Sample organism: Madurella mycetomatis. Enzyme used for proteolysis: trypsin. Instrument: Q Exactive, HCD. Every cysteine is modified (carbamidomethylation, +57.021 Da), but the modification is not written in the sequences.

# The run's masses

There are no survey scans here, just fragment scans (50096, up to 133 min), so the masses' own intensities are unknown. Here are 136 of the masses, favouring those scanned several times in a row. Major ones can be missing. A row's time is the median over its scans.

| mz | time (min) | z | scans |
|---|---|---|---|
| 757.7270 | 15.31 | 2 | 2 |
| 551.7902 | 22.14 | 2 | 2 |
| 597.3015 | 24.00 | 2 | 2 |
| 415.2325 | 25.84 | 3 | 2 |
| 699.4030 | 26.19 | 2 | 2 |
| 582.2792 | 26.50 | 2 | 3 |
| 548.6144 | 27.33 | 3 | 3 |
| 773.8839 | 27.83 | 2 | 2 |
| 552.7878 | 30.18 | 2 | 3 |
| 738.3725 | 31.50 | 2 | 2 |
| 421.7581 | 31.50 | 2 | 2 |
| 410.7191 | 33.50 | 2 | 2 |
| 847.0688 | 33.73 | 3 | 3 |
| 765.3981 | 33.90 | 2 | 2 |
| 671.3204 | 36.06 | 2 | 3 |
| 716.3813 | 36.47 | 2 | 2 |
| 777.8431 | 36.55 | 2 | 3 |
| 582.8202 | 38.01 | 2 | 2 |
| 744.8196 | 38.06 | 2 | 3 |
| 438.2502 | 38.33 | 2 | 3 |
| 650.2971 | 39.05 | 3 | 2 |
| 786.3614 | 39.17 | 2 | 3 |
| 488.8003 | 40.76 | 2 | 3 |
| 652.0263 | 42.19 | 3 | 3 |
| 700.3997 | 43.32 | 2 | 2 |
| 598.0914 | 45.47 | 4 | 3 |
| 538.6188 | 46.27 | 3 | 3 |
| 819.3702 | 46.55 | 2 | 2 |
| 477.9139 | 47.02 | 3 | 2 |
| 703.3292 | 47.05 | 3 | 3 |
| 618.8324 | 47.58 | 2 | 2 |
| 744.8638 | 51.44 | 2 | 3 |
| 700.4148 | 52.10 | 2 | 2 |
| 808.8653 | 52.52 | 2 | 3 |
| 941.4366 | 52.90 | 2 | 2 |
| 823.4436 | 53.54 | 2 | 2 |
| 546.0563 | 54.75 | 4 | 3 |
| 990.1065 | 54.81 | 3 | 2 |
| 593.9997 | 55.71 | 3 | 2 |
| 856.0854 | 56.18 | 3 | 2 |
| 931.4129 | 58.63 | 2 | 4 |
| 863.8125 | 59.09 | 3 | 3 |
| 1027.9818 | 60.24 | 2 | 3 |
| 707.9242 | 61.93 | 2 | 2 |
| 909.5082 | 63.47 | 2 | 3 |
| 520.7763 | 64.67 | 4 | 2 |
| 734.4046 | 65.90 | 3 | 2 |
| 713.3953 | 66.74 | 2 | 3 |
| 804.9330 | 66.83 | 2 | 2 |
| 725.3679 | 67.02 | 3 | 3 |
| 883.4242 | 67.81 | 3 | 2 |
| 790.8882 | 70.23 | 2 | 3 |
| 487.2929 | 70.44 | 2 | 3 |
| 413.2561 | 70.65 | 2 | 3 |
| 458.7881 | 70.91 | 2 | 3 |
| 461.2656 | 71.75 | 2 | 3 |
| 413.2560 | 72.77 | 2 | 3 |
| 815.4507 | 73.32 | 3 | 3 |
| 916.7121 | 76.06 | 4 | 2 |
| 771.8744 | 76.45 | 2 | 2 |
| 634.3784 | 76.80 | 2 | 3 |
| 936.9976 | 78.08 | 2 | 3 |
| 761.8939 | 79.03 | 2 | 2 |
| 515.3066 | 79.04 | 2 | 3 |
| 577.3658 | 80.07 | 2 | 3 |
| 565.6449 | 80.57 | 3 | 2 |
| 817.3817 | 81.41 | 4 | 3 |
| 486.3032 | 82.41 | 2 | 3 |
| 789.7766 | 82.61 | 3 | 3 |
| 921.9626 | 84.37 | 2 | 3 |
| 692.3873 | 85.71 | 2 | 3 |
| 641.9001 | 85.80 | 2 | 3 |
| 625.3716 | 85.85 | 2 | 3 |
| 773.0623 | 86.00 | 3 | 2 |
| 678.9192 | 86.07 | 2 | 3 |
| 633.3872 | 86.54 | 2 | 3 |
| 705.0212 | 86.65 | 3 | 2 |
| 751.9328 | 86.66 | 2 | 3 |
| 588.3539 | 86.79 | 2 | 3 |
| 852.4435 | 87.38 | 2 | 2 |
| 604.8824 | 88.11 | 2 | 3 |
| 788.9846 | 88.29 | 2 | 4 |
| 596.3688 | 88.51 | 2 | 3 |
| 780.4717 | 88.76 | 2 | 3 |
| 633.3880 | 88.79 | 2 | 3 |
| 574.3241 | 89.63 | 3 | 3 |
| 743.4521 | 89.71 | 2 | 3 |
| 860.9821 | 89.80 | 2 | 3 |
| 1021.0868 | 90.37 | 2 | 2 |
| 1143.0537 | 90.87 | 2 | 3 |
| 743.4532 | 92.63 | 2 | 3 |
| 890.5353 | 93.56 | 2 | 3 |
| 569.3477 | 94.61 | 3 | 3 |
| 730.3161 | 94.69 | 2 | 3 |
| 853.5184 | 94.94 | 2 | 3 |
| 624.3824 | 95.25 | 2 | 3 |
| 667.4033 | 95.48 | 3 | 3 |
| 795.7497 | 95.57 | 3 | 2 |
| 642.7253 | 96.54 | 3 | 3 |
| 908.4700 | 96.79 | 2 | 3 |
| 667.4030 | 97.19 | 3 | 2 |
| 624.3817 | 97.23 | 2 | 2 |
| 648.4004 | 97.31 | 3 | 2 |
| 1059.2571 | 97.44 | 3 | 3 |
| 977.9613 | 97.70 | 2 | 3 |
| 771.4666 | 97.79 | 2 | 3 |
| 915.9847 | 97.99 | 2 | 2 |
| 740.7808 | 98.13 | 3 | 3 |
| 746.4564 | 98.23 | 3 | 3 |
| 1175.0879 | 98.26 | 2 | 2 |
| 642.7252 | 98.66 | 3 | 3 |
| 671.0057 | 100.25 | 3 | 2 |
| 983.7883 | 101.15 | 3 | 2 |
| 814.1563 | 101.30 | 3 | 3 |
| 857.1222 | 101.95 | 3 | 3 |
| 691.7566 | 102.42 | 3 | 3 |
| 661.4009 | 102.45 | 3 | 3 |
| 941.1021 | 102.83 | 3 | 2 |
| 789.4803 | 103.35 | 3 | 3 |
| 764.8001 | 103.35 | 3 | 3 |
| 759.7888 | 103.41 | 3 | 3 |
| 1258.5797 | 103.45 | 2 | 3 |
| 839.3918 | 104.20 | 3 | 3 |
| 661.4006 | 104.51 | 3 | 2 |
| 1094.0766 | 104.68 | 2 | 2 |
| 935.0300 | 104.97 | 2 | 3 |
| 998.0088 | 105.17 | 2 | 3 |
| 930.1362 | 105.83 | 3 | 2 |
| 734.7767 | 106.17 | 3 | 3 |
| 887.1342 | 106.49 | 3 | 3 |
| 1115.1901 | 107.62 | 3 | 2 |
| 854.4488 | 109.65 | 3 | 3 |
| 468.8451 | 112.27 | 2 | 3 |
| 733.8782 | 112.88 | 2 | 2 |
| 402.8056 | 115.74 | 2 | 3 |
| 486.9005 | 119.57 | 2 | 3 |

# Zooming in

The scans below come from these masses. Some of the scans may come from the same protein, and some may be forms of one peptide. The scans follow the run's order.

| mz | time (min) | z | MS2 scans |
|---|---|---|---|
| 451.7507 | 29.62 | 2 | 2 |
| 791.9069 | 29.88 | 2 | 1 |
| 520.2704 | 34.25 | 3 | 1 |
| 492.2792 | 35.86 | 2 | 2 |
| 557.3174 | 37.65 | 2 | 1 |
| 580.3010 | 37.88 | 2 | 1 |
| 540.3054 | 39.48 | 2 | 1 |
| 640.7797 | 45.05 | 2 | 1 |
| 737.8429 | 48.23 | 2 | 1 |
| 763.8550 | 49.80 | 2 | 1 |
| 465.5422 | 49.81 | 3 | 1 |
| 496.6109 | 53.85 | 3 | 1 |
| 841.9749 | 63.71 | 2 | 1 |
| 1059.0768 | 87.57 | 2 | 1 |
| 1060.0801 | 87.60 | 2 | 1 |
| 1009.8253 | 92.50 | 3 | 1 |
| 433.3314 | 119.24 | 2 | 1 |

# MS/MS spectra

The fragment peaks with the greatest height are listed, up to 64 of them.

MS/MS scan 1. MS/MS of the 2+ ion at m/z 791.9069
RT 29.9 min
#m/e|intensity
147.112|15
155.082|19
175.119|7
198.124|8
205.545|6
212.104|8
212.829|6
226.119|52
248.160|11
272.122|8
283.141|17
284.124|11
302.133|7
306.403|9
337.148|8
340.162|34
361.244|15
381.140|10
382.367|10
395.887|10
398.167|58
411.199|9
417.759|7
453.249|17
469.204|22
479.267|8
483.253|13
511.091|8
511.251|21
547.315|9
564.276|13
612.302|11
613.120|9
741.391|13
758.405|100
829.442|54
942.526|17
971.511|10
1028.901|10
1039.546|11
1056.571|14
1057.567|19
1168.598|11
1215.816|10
Peak labels:
- y1 +K, 147.112
- y2 +T, 248.160
- y3 +I, 361.244
- y5 +AD, 547.315
- y7 +PN, 758.405
- y8 +A, 829.442
- y9 +L, 942.526
- y10 +N, 1056.571
- b3 +ATE, 302.133
- y10-NH3, 1039.546
- b2-H2O, 155.082
- b3-H2O, 284.124
- APN internal, 283.141
- PQN internal, 340.162
- PNAD internal, 398.167
- PQNL internal, 453.249
- EPQN internal, 469.204
- PNADI internal, 511.251
- PNADIT internal, 612.302
- y10 isotope, 1057.567
Rank 1: ATEPQNLAPNADITK (0.99)

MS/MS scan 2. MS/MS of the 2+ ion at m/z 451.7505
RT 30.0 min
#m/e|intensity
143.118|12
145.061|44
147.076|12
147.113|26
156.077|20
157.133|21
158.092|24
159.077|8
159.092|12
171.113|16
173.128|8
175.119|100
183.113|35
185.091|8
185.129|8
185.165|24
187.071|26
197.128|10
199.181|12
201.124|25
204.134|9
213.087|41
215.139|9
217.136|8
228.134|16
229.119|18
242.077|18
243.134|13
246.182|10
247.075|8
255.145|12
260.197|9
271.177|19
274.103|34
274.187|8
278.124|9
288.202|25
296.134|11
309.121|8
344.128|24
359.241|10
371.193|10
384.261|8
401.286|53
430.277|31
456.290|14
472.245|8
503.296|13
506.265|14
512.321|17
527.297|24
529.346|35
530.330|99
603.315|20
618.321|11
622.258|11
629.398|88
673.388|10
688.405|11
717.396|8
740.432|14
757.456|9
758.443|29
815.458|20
Peak labels:
- y1 +R, 175.119
- y2 +L, 288.202
- y3 +L, 401.286
- y4 +E, 530.330
- y5 +V, 629.398
- y6 +E, 758.443
- y7 +G, 815.458
- b2 +SG, 145.061
- b3 +E, 274.103
- y1-NH3, 158.092
- y2-NH3, 271.177
- y3-NH3, 384.261
- y4-H2O, 512.321
- y6-H2O, 740.432
- GE-CO internal, 159.077
- GE internal, 187.071
- EV-CO internal, 201.124
- EL-CO internal, 215.139
- EV internal, 229.119
- EL internal, 243.134
Rank 1: SGEVELLR (0.99)

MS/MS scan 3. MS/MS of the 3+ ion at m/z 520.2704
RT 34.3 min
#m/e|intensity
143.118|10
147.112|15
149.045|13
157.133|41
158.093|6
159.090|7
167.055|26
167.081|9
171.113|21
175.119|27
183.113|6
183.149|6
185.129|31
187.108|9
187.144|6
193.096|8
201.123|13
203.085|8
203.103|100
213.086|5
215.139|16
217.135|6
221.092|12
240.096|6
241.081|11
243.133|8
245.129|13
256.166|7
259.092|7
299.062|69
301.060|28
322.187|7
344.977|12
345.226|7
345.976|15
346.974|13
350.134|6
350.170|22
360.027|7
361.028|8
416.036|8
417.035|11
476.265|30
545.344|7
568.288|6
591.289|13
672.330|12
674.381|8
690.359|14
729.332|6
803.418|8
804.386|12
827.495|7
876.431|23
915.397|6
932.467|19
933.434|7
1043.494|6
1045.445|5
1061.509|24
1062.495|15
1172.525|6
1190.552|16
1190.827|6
Peak labels:
- y1 +K, 147.112
- y4 +RLE, 545.344
- y5 +E, 674.381
- y6 +E, 803.418
- y7 +E, 932.467
- y8 +E, 1061.509
- y9 +E, 1190.552
- b2 +LA, 185.129
- b3 +A, 256.166
- y8-H2O, 1043.494
- a2, 157.133
Rank 1: LAALEEEEERLEK (0.99)

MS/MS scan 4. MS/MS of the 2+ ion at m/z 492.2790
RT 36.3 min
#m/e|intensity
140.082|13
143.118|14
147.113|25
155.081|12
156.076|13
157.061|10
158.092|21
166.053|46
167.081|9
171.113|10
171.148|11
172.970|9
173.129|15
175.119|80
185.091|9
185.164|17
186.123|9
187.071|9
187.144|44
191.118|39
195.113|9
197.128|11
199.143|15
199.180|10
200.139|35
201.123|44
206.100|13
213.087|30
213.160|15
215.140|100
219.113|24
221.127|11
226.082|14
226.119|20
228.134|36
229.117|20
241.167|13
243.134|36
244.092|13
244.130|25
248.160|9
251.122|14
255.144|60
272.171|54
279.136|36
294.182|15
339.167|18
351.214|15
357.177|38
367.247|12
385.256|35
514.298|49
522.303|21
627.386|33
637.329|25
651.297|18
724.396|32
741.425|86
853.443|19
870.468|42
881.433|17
Peak labels:
- y1 +R, 175.119
- y2 +P, 272.171
- y3 +I, 385.256
- y4 +E, 514.298
- y5 +L, 627.386
- y6 +N, 741.425
- y7 +E, 870.468
- b2 +LE, 243.134
- b3 +N, 357.177
- y1-NH3, 158.092
- y2-NH3, 255.144
- y3-H2O, 367.247
- y6-NH3, 724.396
- y7-NH3, 853.443
- b3-H2O, 339.167
- a2, 215.140
- NL-CO internal, 200.139
- EN-H2O internal, 226.082
- NL internal, 228.134
- EN internal, 244.092
Rank 1: LENLEIPR (0.99)

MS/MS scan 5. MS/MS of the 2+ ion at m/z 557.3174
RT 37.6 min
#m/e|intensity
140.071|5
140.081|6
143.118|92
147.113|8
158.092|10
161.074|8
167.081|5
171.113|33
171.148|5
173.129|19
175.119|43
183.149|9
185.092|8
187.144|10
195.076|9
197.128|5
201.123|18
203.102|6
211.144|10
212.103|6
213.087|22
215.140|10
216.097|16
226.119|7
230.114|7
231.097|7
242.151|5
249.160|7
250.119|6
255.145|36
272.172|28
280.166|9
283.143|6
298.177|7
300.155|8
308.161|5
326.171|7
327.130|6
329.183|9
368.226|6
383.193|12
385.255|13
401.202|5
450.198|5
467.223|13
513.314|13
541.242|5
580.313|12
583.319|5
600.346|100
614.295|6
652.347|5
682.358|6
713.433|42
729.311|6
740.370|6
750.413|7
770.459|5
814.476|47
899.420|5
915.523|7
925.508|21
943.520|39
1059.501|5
Peak labels:
- y1 +R, 175.119
- y2 +P, 272.172
- y3 +L, 385.255
- y4 +Q, 513.314
- y5 +S, 600.346
- y6 +I, 713.433
- y7 +T, 814.476
- y8 +E, 943.520
- b2 +GI, 171.113
- b3 +E, 300.155
- b4 +T, 401.202
- y1-NH3, 158.092
- y2-NH3, 255.145
- y3-NH3, 368.226
- y8-H2O, 925.508
- b4-H2O, 383.193
- a2, 143.118
- IS-CO internal, 173.129
- LP-CO internal, 183.149
- TI-CO internal, 187.144
- TI-H2O internal, 197.128
- IS internal, 201.123
- ET-CO internal, 203.102
- LP internal, 211.144
- ET-H2O internal, 213.087
- TI internal, 215.140
- SQ internal, 216.097
- ET internal, 231.097
- QL internal, 242.151
- ISQ internal, 329.183
Rank 1: GIETISQLPR (0.90) / GIETLSQLPR (0.10)

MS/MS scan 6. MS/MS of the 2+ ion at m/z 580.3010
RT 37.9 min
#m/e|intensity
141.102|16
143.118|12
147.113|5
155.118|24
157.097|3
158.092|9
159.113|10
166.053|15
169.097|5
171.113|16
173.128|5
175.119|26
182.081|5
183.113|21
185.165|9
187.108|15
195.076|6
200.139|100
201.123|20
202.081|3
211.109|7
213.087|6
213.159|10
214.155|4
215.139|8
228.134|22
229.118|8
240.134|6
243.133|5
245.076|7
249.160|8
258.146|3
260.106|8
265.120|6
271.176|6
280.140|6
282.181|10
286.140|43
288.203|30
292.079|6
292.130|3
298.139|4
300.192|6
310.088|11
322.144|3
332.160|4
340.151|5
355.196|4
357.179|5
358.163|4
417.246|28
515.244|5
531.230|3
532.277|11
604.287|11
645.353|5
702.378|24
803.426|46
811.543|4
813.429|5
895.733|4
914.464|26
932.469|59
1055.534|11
Peak labels:
- y1 +R, 175.119
- y2 +I, 288.203
- y3 +E, 417.246
- y4 +D, 532.277
- y5 +L, 645.353
- y6 +G, 702.378
- y7 +T, 803.426
- y8 +E, 932.469
- b2 +NI, 228.134
- b3 +E, 357.179
- b5 +TG, 515.244
- y1-NH3, 158.092
- y2-NH3, 271.176
- y8-H2O, 914.464
- b2-NH3, 211.109
- b3-NH3, 340.151
- a2, 200.139
- GL-CO internal, 143.118
- GL internal, 171.113
- LD-CO internal, 201.123
- IE-CO internal, 215.139
- LD internal, 229.118
- IE internal, 243.133
- DE internal, 245.076
- GLD internal, 286.140
- LDE internal, 358.163
Rank 1: NIETGLDEIR (0.99)

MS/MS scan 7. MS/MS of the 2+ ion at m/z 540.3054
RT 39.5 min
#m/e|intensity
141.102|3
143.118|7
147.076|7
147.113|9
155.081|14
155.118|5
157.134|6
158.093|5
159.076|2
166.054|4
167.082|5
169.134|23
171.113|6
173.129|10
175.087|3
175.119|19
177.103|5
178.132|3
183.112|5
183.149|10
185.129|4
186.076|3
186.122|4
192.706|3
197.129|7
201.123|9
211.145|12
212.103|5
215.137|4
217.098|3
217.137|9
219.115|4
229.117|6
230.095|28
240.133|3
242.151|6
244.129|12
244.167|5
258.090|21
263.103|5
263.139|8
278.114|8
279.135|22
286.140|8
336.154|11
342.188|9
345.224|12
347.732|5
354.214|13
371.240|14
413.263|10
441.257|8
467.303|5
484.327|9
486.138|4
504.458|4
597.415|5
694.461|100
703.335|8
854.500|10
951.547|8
Peak labels:
- y1 +R, 175.119
- y3 +PV, 371.240
- y4 +L, 484.327
- y5 +L, 597.415
- y6 +P, 694.461
- y6++, 347.732
- y7 +C, 854.500
- y8 +P, 951.547
- y1-NH3, 158.093
- y3-NH3, 354.214
- y4-NH3, 467.303
Rank 1: GAPCPLLPVR (0.99)

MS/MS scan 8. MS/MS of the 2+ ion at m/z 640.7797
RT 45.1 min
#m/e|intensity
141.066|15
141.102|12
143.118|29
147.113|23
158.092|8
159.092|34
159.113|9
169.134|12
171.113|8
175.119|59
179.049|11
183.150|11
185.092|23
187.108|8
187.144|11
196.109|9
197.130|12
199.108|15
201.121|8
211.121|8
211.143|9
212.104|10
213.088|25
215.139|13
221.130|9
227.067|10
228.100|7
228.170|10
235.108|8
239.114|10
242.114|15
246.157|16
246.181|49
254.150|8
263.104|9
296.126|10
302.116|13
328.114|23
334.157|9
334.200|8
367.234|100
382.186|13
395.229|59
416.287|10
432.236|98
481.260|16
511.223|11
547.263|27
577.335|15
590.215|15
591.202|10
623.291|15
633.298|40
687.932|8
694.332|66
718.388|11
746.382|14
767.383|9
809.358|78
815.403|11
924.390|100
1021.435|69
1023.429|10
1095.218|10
Peak labels:
- y1 +R, 175.119
- y2 +A, 246.157
- y3 +W, 432.236
- y4 +D, 547.263
- y5 +F, 694.332
- y6 +D, 809.358
- y7 +D, 924.390
- y8 +P, 1021.435
- y8++, 511.223
- y1-NH3, 158.092
- b2-H2O, 141.066
- b3-H2O, 242.114
- TP-CO internal, 171.113
- PD-CO internal, 185.092
- TP internal, 199.108
- PD internal, 213.088
- DF-CO internal, 235.108
- DF internal, 263.104
- DW internal, 302.116
- PDD internal, 328.114
- imm. W, 159.092
Rank 1: GTTPDDFDWAR (0.99)

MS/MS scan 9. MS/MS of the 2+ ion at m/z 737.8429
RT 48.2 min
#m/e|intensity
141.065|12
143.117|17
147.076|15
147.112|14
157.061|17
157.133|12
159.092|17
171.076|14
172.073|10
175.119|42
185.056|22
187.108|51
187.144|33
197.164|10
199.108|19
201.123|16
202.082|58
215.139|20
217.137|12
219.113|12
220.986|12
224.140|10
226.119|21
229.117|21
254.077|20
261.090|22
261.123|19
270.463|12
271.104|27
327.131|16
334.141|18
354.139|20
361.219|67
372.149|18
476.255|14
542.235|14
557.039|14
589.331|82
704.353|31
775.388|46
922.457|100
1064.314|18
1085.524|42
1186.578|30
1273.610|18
Peak labels:
- y1 +R, 175.119
- y3 +VS, 361.219
- y4 +D, 476.255
- y5 +L, 589.331
- y6 +D, 704.353
- y7 +A, 775.388
- y8 +F, 922.457
- y9 +Y, 1085.524
- y10 +T, 1186.578
- y11 +S, 1273.610
- b2 +SN, 202.082
- b2-NH3, 185.056
- b3-H2O, 271.104
- b4-H2O, 372.149
- a3, 261.123
- VS internal, 187.108
- DL-CO internal, 201.123
- FA internal, 219.113
- DL internal, 229.117
- FAD internal, 334.141
Rank 1: SNSTYFADLDVSR (0.99)

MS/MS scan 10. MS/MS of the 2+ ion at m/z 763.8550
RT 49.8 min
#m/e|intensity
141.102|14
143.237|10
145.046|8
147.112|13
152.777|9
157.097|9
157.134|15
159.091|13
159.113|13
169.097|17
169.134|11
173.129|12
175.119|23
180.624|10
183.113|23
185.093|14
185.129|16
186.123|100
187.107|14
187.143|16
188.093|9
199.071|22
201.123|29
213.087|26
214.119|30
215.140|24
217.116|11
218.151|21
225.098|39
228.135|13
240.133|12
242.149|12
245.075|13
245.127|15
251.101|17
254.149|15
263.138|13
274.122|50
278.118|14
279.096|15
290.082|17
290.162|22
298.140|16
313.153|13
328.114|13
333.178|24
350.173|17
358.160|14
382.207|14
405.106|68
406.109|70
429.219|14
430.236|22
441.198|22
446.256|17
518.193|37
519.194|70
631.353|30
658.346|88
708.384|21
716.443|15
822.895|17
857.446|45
Peak labels:
- y1 +K, 147.112
- y2 +A, 218.151
- y3 +D, 333.178
- y4 +I, 446.256
- y6 +PD, 658.346
- b2 +NV, 214.119
- y2-NH3, 201.123
- a2, 186.123
- DPD internal, 328.114
- DPDI internal, 441.198
Rank 1: NVYDYVDPDIDAK (0.65)

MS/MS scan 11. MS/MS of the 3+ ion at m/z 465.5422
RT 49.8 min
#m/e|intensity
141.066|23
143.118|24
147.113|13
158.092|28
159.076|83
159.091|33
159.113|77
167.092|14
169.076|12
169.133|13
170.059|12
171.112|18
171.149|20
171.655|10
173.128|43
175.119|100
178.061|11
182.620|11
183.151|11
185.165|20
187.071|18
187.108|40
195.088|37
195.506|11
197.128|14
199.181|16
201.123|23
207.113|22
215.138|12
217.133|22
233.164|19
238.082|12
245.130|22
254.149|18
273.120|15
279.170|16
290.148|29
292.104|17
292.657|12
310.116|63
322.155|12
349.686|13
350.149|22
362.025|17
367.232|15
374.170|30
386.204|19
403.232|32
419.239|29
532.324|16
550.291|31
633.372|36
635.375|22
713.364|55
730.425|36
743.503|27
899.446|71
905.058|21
Peak labels:
- y1 +R, 175.119
- y2 +D, 290.148
- y3 +I, 403.232
- y4 +F, 550.291
- y5 +Y, 713.364
- y6 +W, 899.446
- b2 +DA, 187.071
- y1-NH3, 158.092
- y2-NH3, 273.120
- y3-NH3, 386.204
- a2, 159.076
- DGH internal, 310.116
- imm. W, 159.091
Rank 1: DADGHWYFIDR (0.99)

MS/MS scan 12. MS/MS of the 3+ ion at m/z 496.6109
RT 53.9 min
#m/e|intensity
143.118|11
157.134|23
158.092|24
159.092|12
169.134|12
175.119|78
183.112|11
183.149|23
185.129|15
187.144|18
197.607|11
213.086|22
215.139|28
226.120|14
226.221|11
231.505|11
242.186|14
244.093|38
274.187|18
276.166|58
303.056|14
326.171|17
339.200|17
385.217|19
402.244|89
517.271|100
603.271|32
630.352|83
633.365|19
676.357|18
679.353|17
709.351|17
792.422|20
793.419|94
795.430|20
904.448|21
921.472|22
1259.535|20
Peak labels:
- y1 +R, 175.119
- y2 +V, 274.187
- y3 +Q, 402.244
- y4 +D, 517.271
- y5 +L, 630.352
- y6 +Y, 793.419
- y7 +Q, 921.472
- b2 +LK, 242.186
- y1-NH3, 158.092
- y3-NH3, 385.217
- y7-NH3, 904.448
- y11-NH3++, 679.353
- b3-H2O, 339.200
- DP internal, 213.086
- DQ internal, 244.093
- DPL internal, 326.171
Rank 1: LKDPLQYLDQVR (0.99)

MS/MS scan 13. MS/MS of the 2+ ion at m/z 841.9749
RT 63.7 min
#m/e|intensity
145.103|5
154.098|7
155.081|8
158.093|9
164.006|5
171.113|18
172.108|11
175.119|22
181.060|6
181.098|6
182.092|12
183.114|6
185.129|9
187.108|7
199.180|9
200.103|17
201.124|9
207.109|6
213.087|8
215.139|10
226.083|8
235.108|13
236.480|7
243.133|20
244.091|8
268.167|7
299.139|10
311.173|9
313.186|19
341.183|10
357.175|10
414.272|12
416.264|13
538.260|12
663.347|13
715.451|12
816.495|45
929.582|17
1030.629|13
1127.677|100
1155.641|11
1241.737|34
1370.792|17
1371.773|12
Peak labels:
- y1 +R, 175.119
- y4 +AIG, 416.264
- y7 +SIV, 715.451
- y8 +T, 816.495
- y9 +I, 929.582
- y10 +T, 1030.629
- y11 +P, 1127.677
- y12 +N, 1241.737
- b2 +QA, 200.103
- b3 +L, 313.186
- y1-NH3, 158.093
- b2-H2O, 182.092
- b5-H2O, 538.260
- a2, 172.108
- VA internal, 171.113
- SI-H2O internal, 183.114
- AL internal, 185.129
- SI internal, 201.124
- TI internal, 215.139
- EN-H2O internal, 226.083
- LE internal, 243.133
- EN internal, 244.091
- LEN internal, 357.175
Rank 1: QALENPTITSIVAIGR (0.99)

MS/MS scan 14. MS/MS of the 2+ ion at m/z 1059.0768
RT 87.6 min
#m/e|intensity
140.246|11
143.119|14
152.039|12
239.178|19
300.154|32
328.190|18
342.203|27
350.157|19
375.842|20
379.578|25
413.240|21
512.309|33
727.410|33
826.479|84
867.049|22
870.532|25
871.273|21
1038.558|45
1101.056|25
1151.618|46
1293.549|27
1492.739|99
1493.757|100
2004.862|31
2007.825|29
Peak labels:
- y7, 727.410
- y8 +V, 826.479
- y10 +PD, 1038.558
- b5, 512.309
- a2, 143.119
- GEI internal, 300.154
- LDL internal, 342.203
Rank 1: AVLDLLPEDLPDVPGGEIVR (0.90)

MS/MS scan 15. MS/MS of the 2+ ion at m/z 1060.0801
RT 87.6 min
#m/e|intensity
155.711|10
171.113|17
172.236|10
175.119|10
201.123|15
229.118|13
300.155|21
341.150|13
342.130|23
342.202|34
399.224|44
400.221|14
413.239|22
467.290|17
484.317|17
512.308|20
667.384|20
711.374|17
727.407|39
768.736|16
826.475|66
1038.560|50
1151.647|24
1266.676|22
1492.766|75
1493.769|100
Peak labels:
- y1 +R, 175.119
- y7, 727.407
- y8 +V, 826.475
- y10 +PD, 1038.560
- y11 +L, 1151.647
- y12 +D, 1266.676
- y14 +PE, 1492.766
- b2 +AV, 171.113
- b4 +LD, 399.224
- b5 +L, 512.308
- a5, 484.317
- LD-CO internal, 201.123
- LD internal, 229.118
- GEI internal, 300.155
- PED internal, 342.130
- LDL internal, 342.202
- y14 isotope, 1493.769
Rank 1: AVLDLLPEDLPDVPGGEIVR via the M+2 peak (0.99)

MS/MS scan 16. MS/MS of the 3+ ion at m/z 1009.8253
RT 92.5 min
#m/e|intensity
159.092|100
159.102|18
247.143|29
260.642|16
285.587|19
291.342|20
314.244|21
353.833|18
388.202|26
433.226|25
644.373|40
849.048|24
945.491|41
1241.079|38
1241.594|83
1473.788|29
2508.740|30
Peak labels:
- y6, 644.373
- y22++, 1241.079
- b2 +VF, 247.143
- b3 +W, 433.226
- b9, 945.491
- imm. W, 159.092
Rank 1: VFWLPAGSSEYVPFTERDWDLLGEGR via the M+1 peak (0.60)

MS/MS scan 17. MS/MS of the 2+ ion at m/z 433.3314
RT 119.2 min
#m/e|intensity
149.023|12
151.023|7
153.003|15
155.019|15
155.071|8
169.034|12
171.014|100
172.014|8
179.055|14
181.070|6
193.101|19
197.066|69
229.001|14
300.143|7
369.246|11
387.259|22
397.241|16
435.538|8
Peak labels: nothing assigned
Rank 1: not identified

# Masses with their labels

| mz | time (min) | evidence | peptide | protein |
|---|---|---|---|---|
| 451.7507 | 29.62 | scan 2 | SGEVELLR | Nucleolar GTP-binding protein 1 (A0A175W1M8) |
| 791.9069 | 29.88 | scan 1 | ATEPQNLAPNADITK | NAD(P)-binding domain-containing protein (A0A175W6R4) |
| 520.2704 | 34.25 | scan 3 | LAALEEEEERLEK | Nucleolar GTP-binding protein 1 (A0A175W1M8) |
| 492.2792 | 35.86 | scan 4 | LENLEIPR | RNA polymerase-associated protein RTF1 (A0A175WEW4) |
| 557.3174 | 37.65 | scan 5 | GIETISQLPR | NAD(P)-binding domain-containing protein (A0A175W6R4) |
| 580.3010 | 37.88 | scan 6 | NIETGLDEIR | Acetoacetyl-CoA synthetase (A0A175VXH8) |
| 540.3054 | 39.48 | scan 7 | GAPCPLLPVR | Acetoacetyl-CoA synthetase (A0A175VXH8) |
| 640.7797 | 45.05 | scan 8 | GTTPDDFDWAR | Isopenicillin N epimerase component 1 (A0A175VVS2) |
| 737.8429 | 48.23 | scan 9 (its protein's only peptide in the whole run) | SNSTYFADLDVSR | Protein THEM6 (A0A175W2I2) (rests on one peptide) |
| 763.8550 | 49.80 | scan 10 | NVYDYVDPDIDAK (uncertain) | Nucleolar GTP-binding protein 1 (A0A175W1M8), if the peptide is right |
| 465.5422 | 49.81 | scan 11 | DADGHWYFIDR | Isopenicillin N epimerase component 1 (A0A175VVS2) |
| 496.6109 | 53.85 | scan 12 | LKDPLQYLDQVR | Nucleolar GTP-binding protein 1 (A0A175W1M8) |
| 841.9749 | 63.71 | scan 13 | QALENPTITSIVAIGR | NAD(P)-binding domain-containing protein (A0A175W6R4) |
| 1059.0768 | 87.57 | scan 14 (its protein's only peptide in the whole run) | AVLDLLPEDLPDVPGGEIVR | Amidohydrolase YtcJ (A0A175WE02) (rests on one peptide) |
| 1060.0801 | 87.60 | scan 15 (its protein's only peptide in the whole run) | AVLDLLPEDLPDVPGGEIVR via the M+2 peak | Amidohydrolase YtcJ (A0A175WE02) (rests on one peptide) |
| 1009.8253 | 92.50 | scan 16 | VFWLPAGSSEYVPFTERDWDLLGEGR via the M+1 peak (uncertain) | Isopenicillin N epimerase component 1 (A0A175VVS2), if the peptide is right |
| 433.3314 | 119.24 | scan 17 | unassigned | - |

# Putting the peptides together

- Scans 1, 5 and 13: 3 peptides of NAD(P)-binding domain-containing protein (MMYC01_203694, A0A175W6R4). These scans cover residues 19-34, 37-51 and 108-117 of its 243 residues.
- Scans 2, 3 and 12: 3 peptides of Nucleolar GTP-binding protein 1 (MMYC01_205552, A0A175W1M8). These scans cover residues 397-408, 561-568 and 708-720 of its 910 residues. Scan 10 may belong here too.
- Scans 6 and 7: 2 peptides of Acetoacetyl-CoA synthetase (MMYC01_207482, A0A175VXH8). These scans cover residues 238-247 and 443-452 of its 684 residues.
- Scans 8 and 11: 2 peptides of Isopenicillin N epimerase component 1 (MMYC01_208811, A0A175VVS2). These scans cover residues 474-484 and 537-547 of its 637 residues. Scan 16 may belong here too.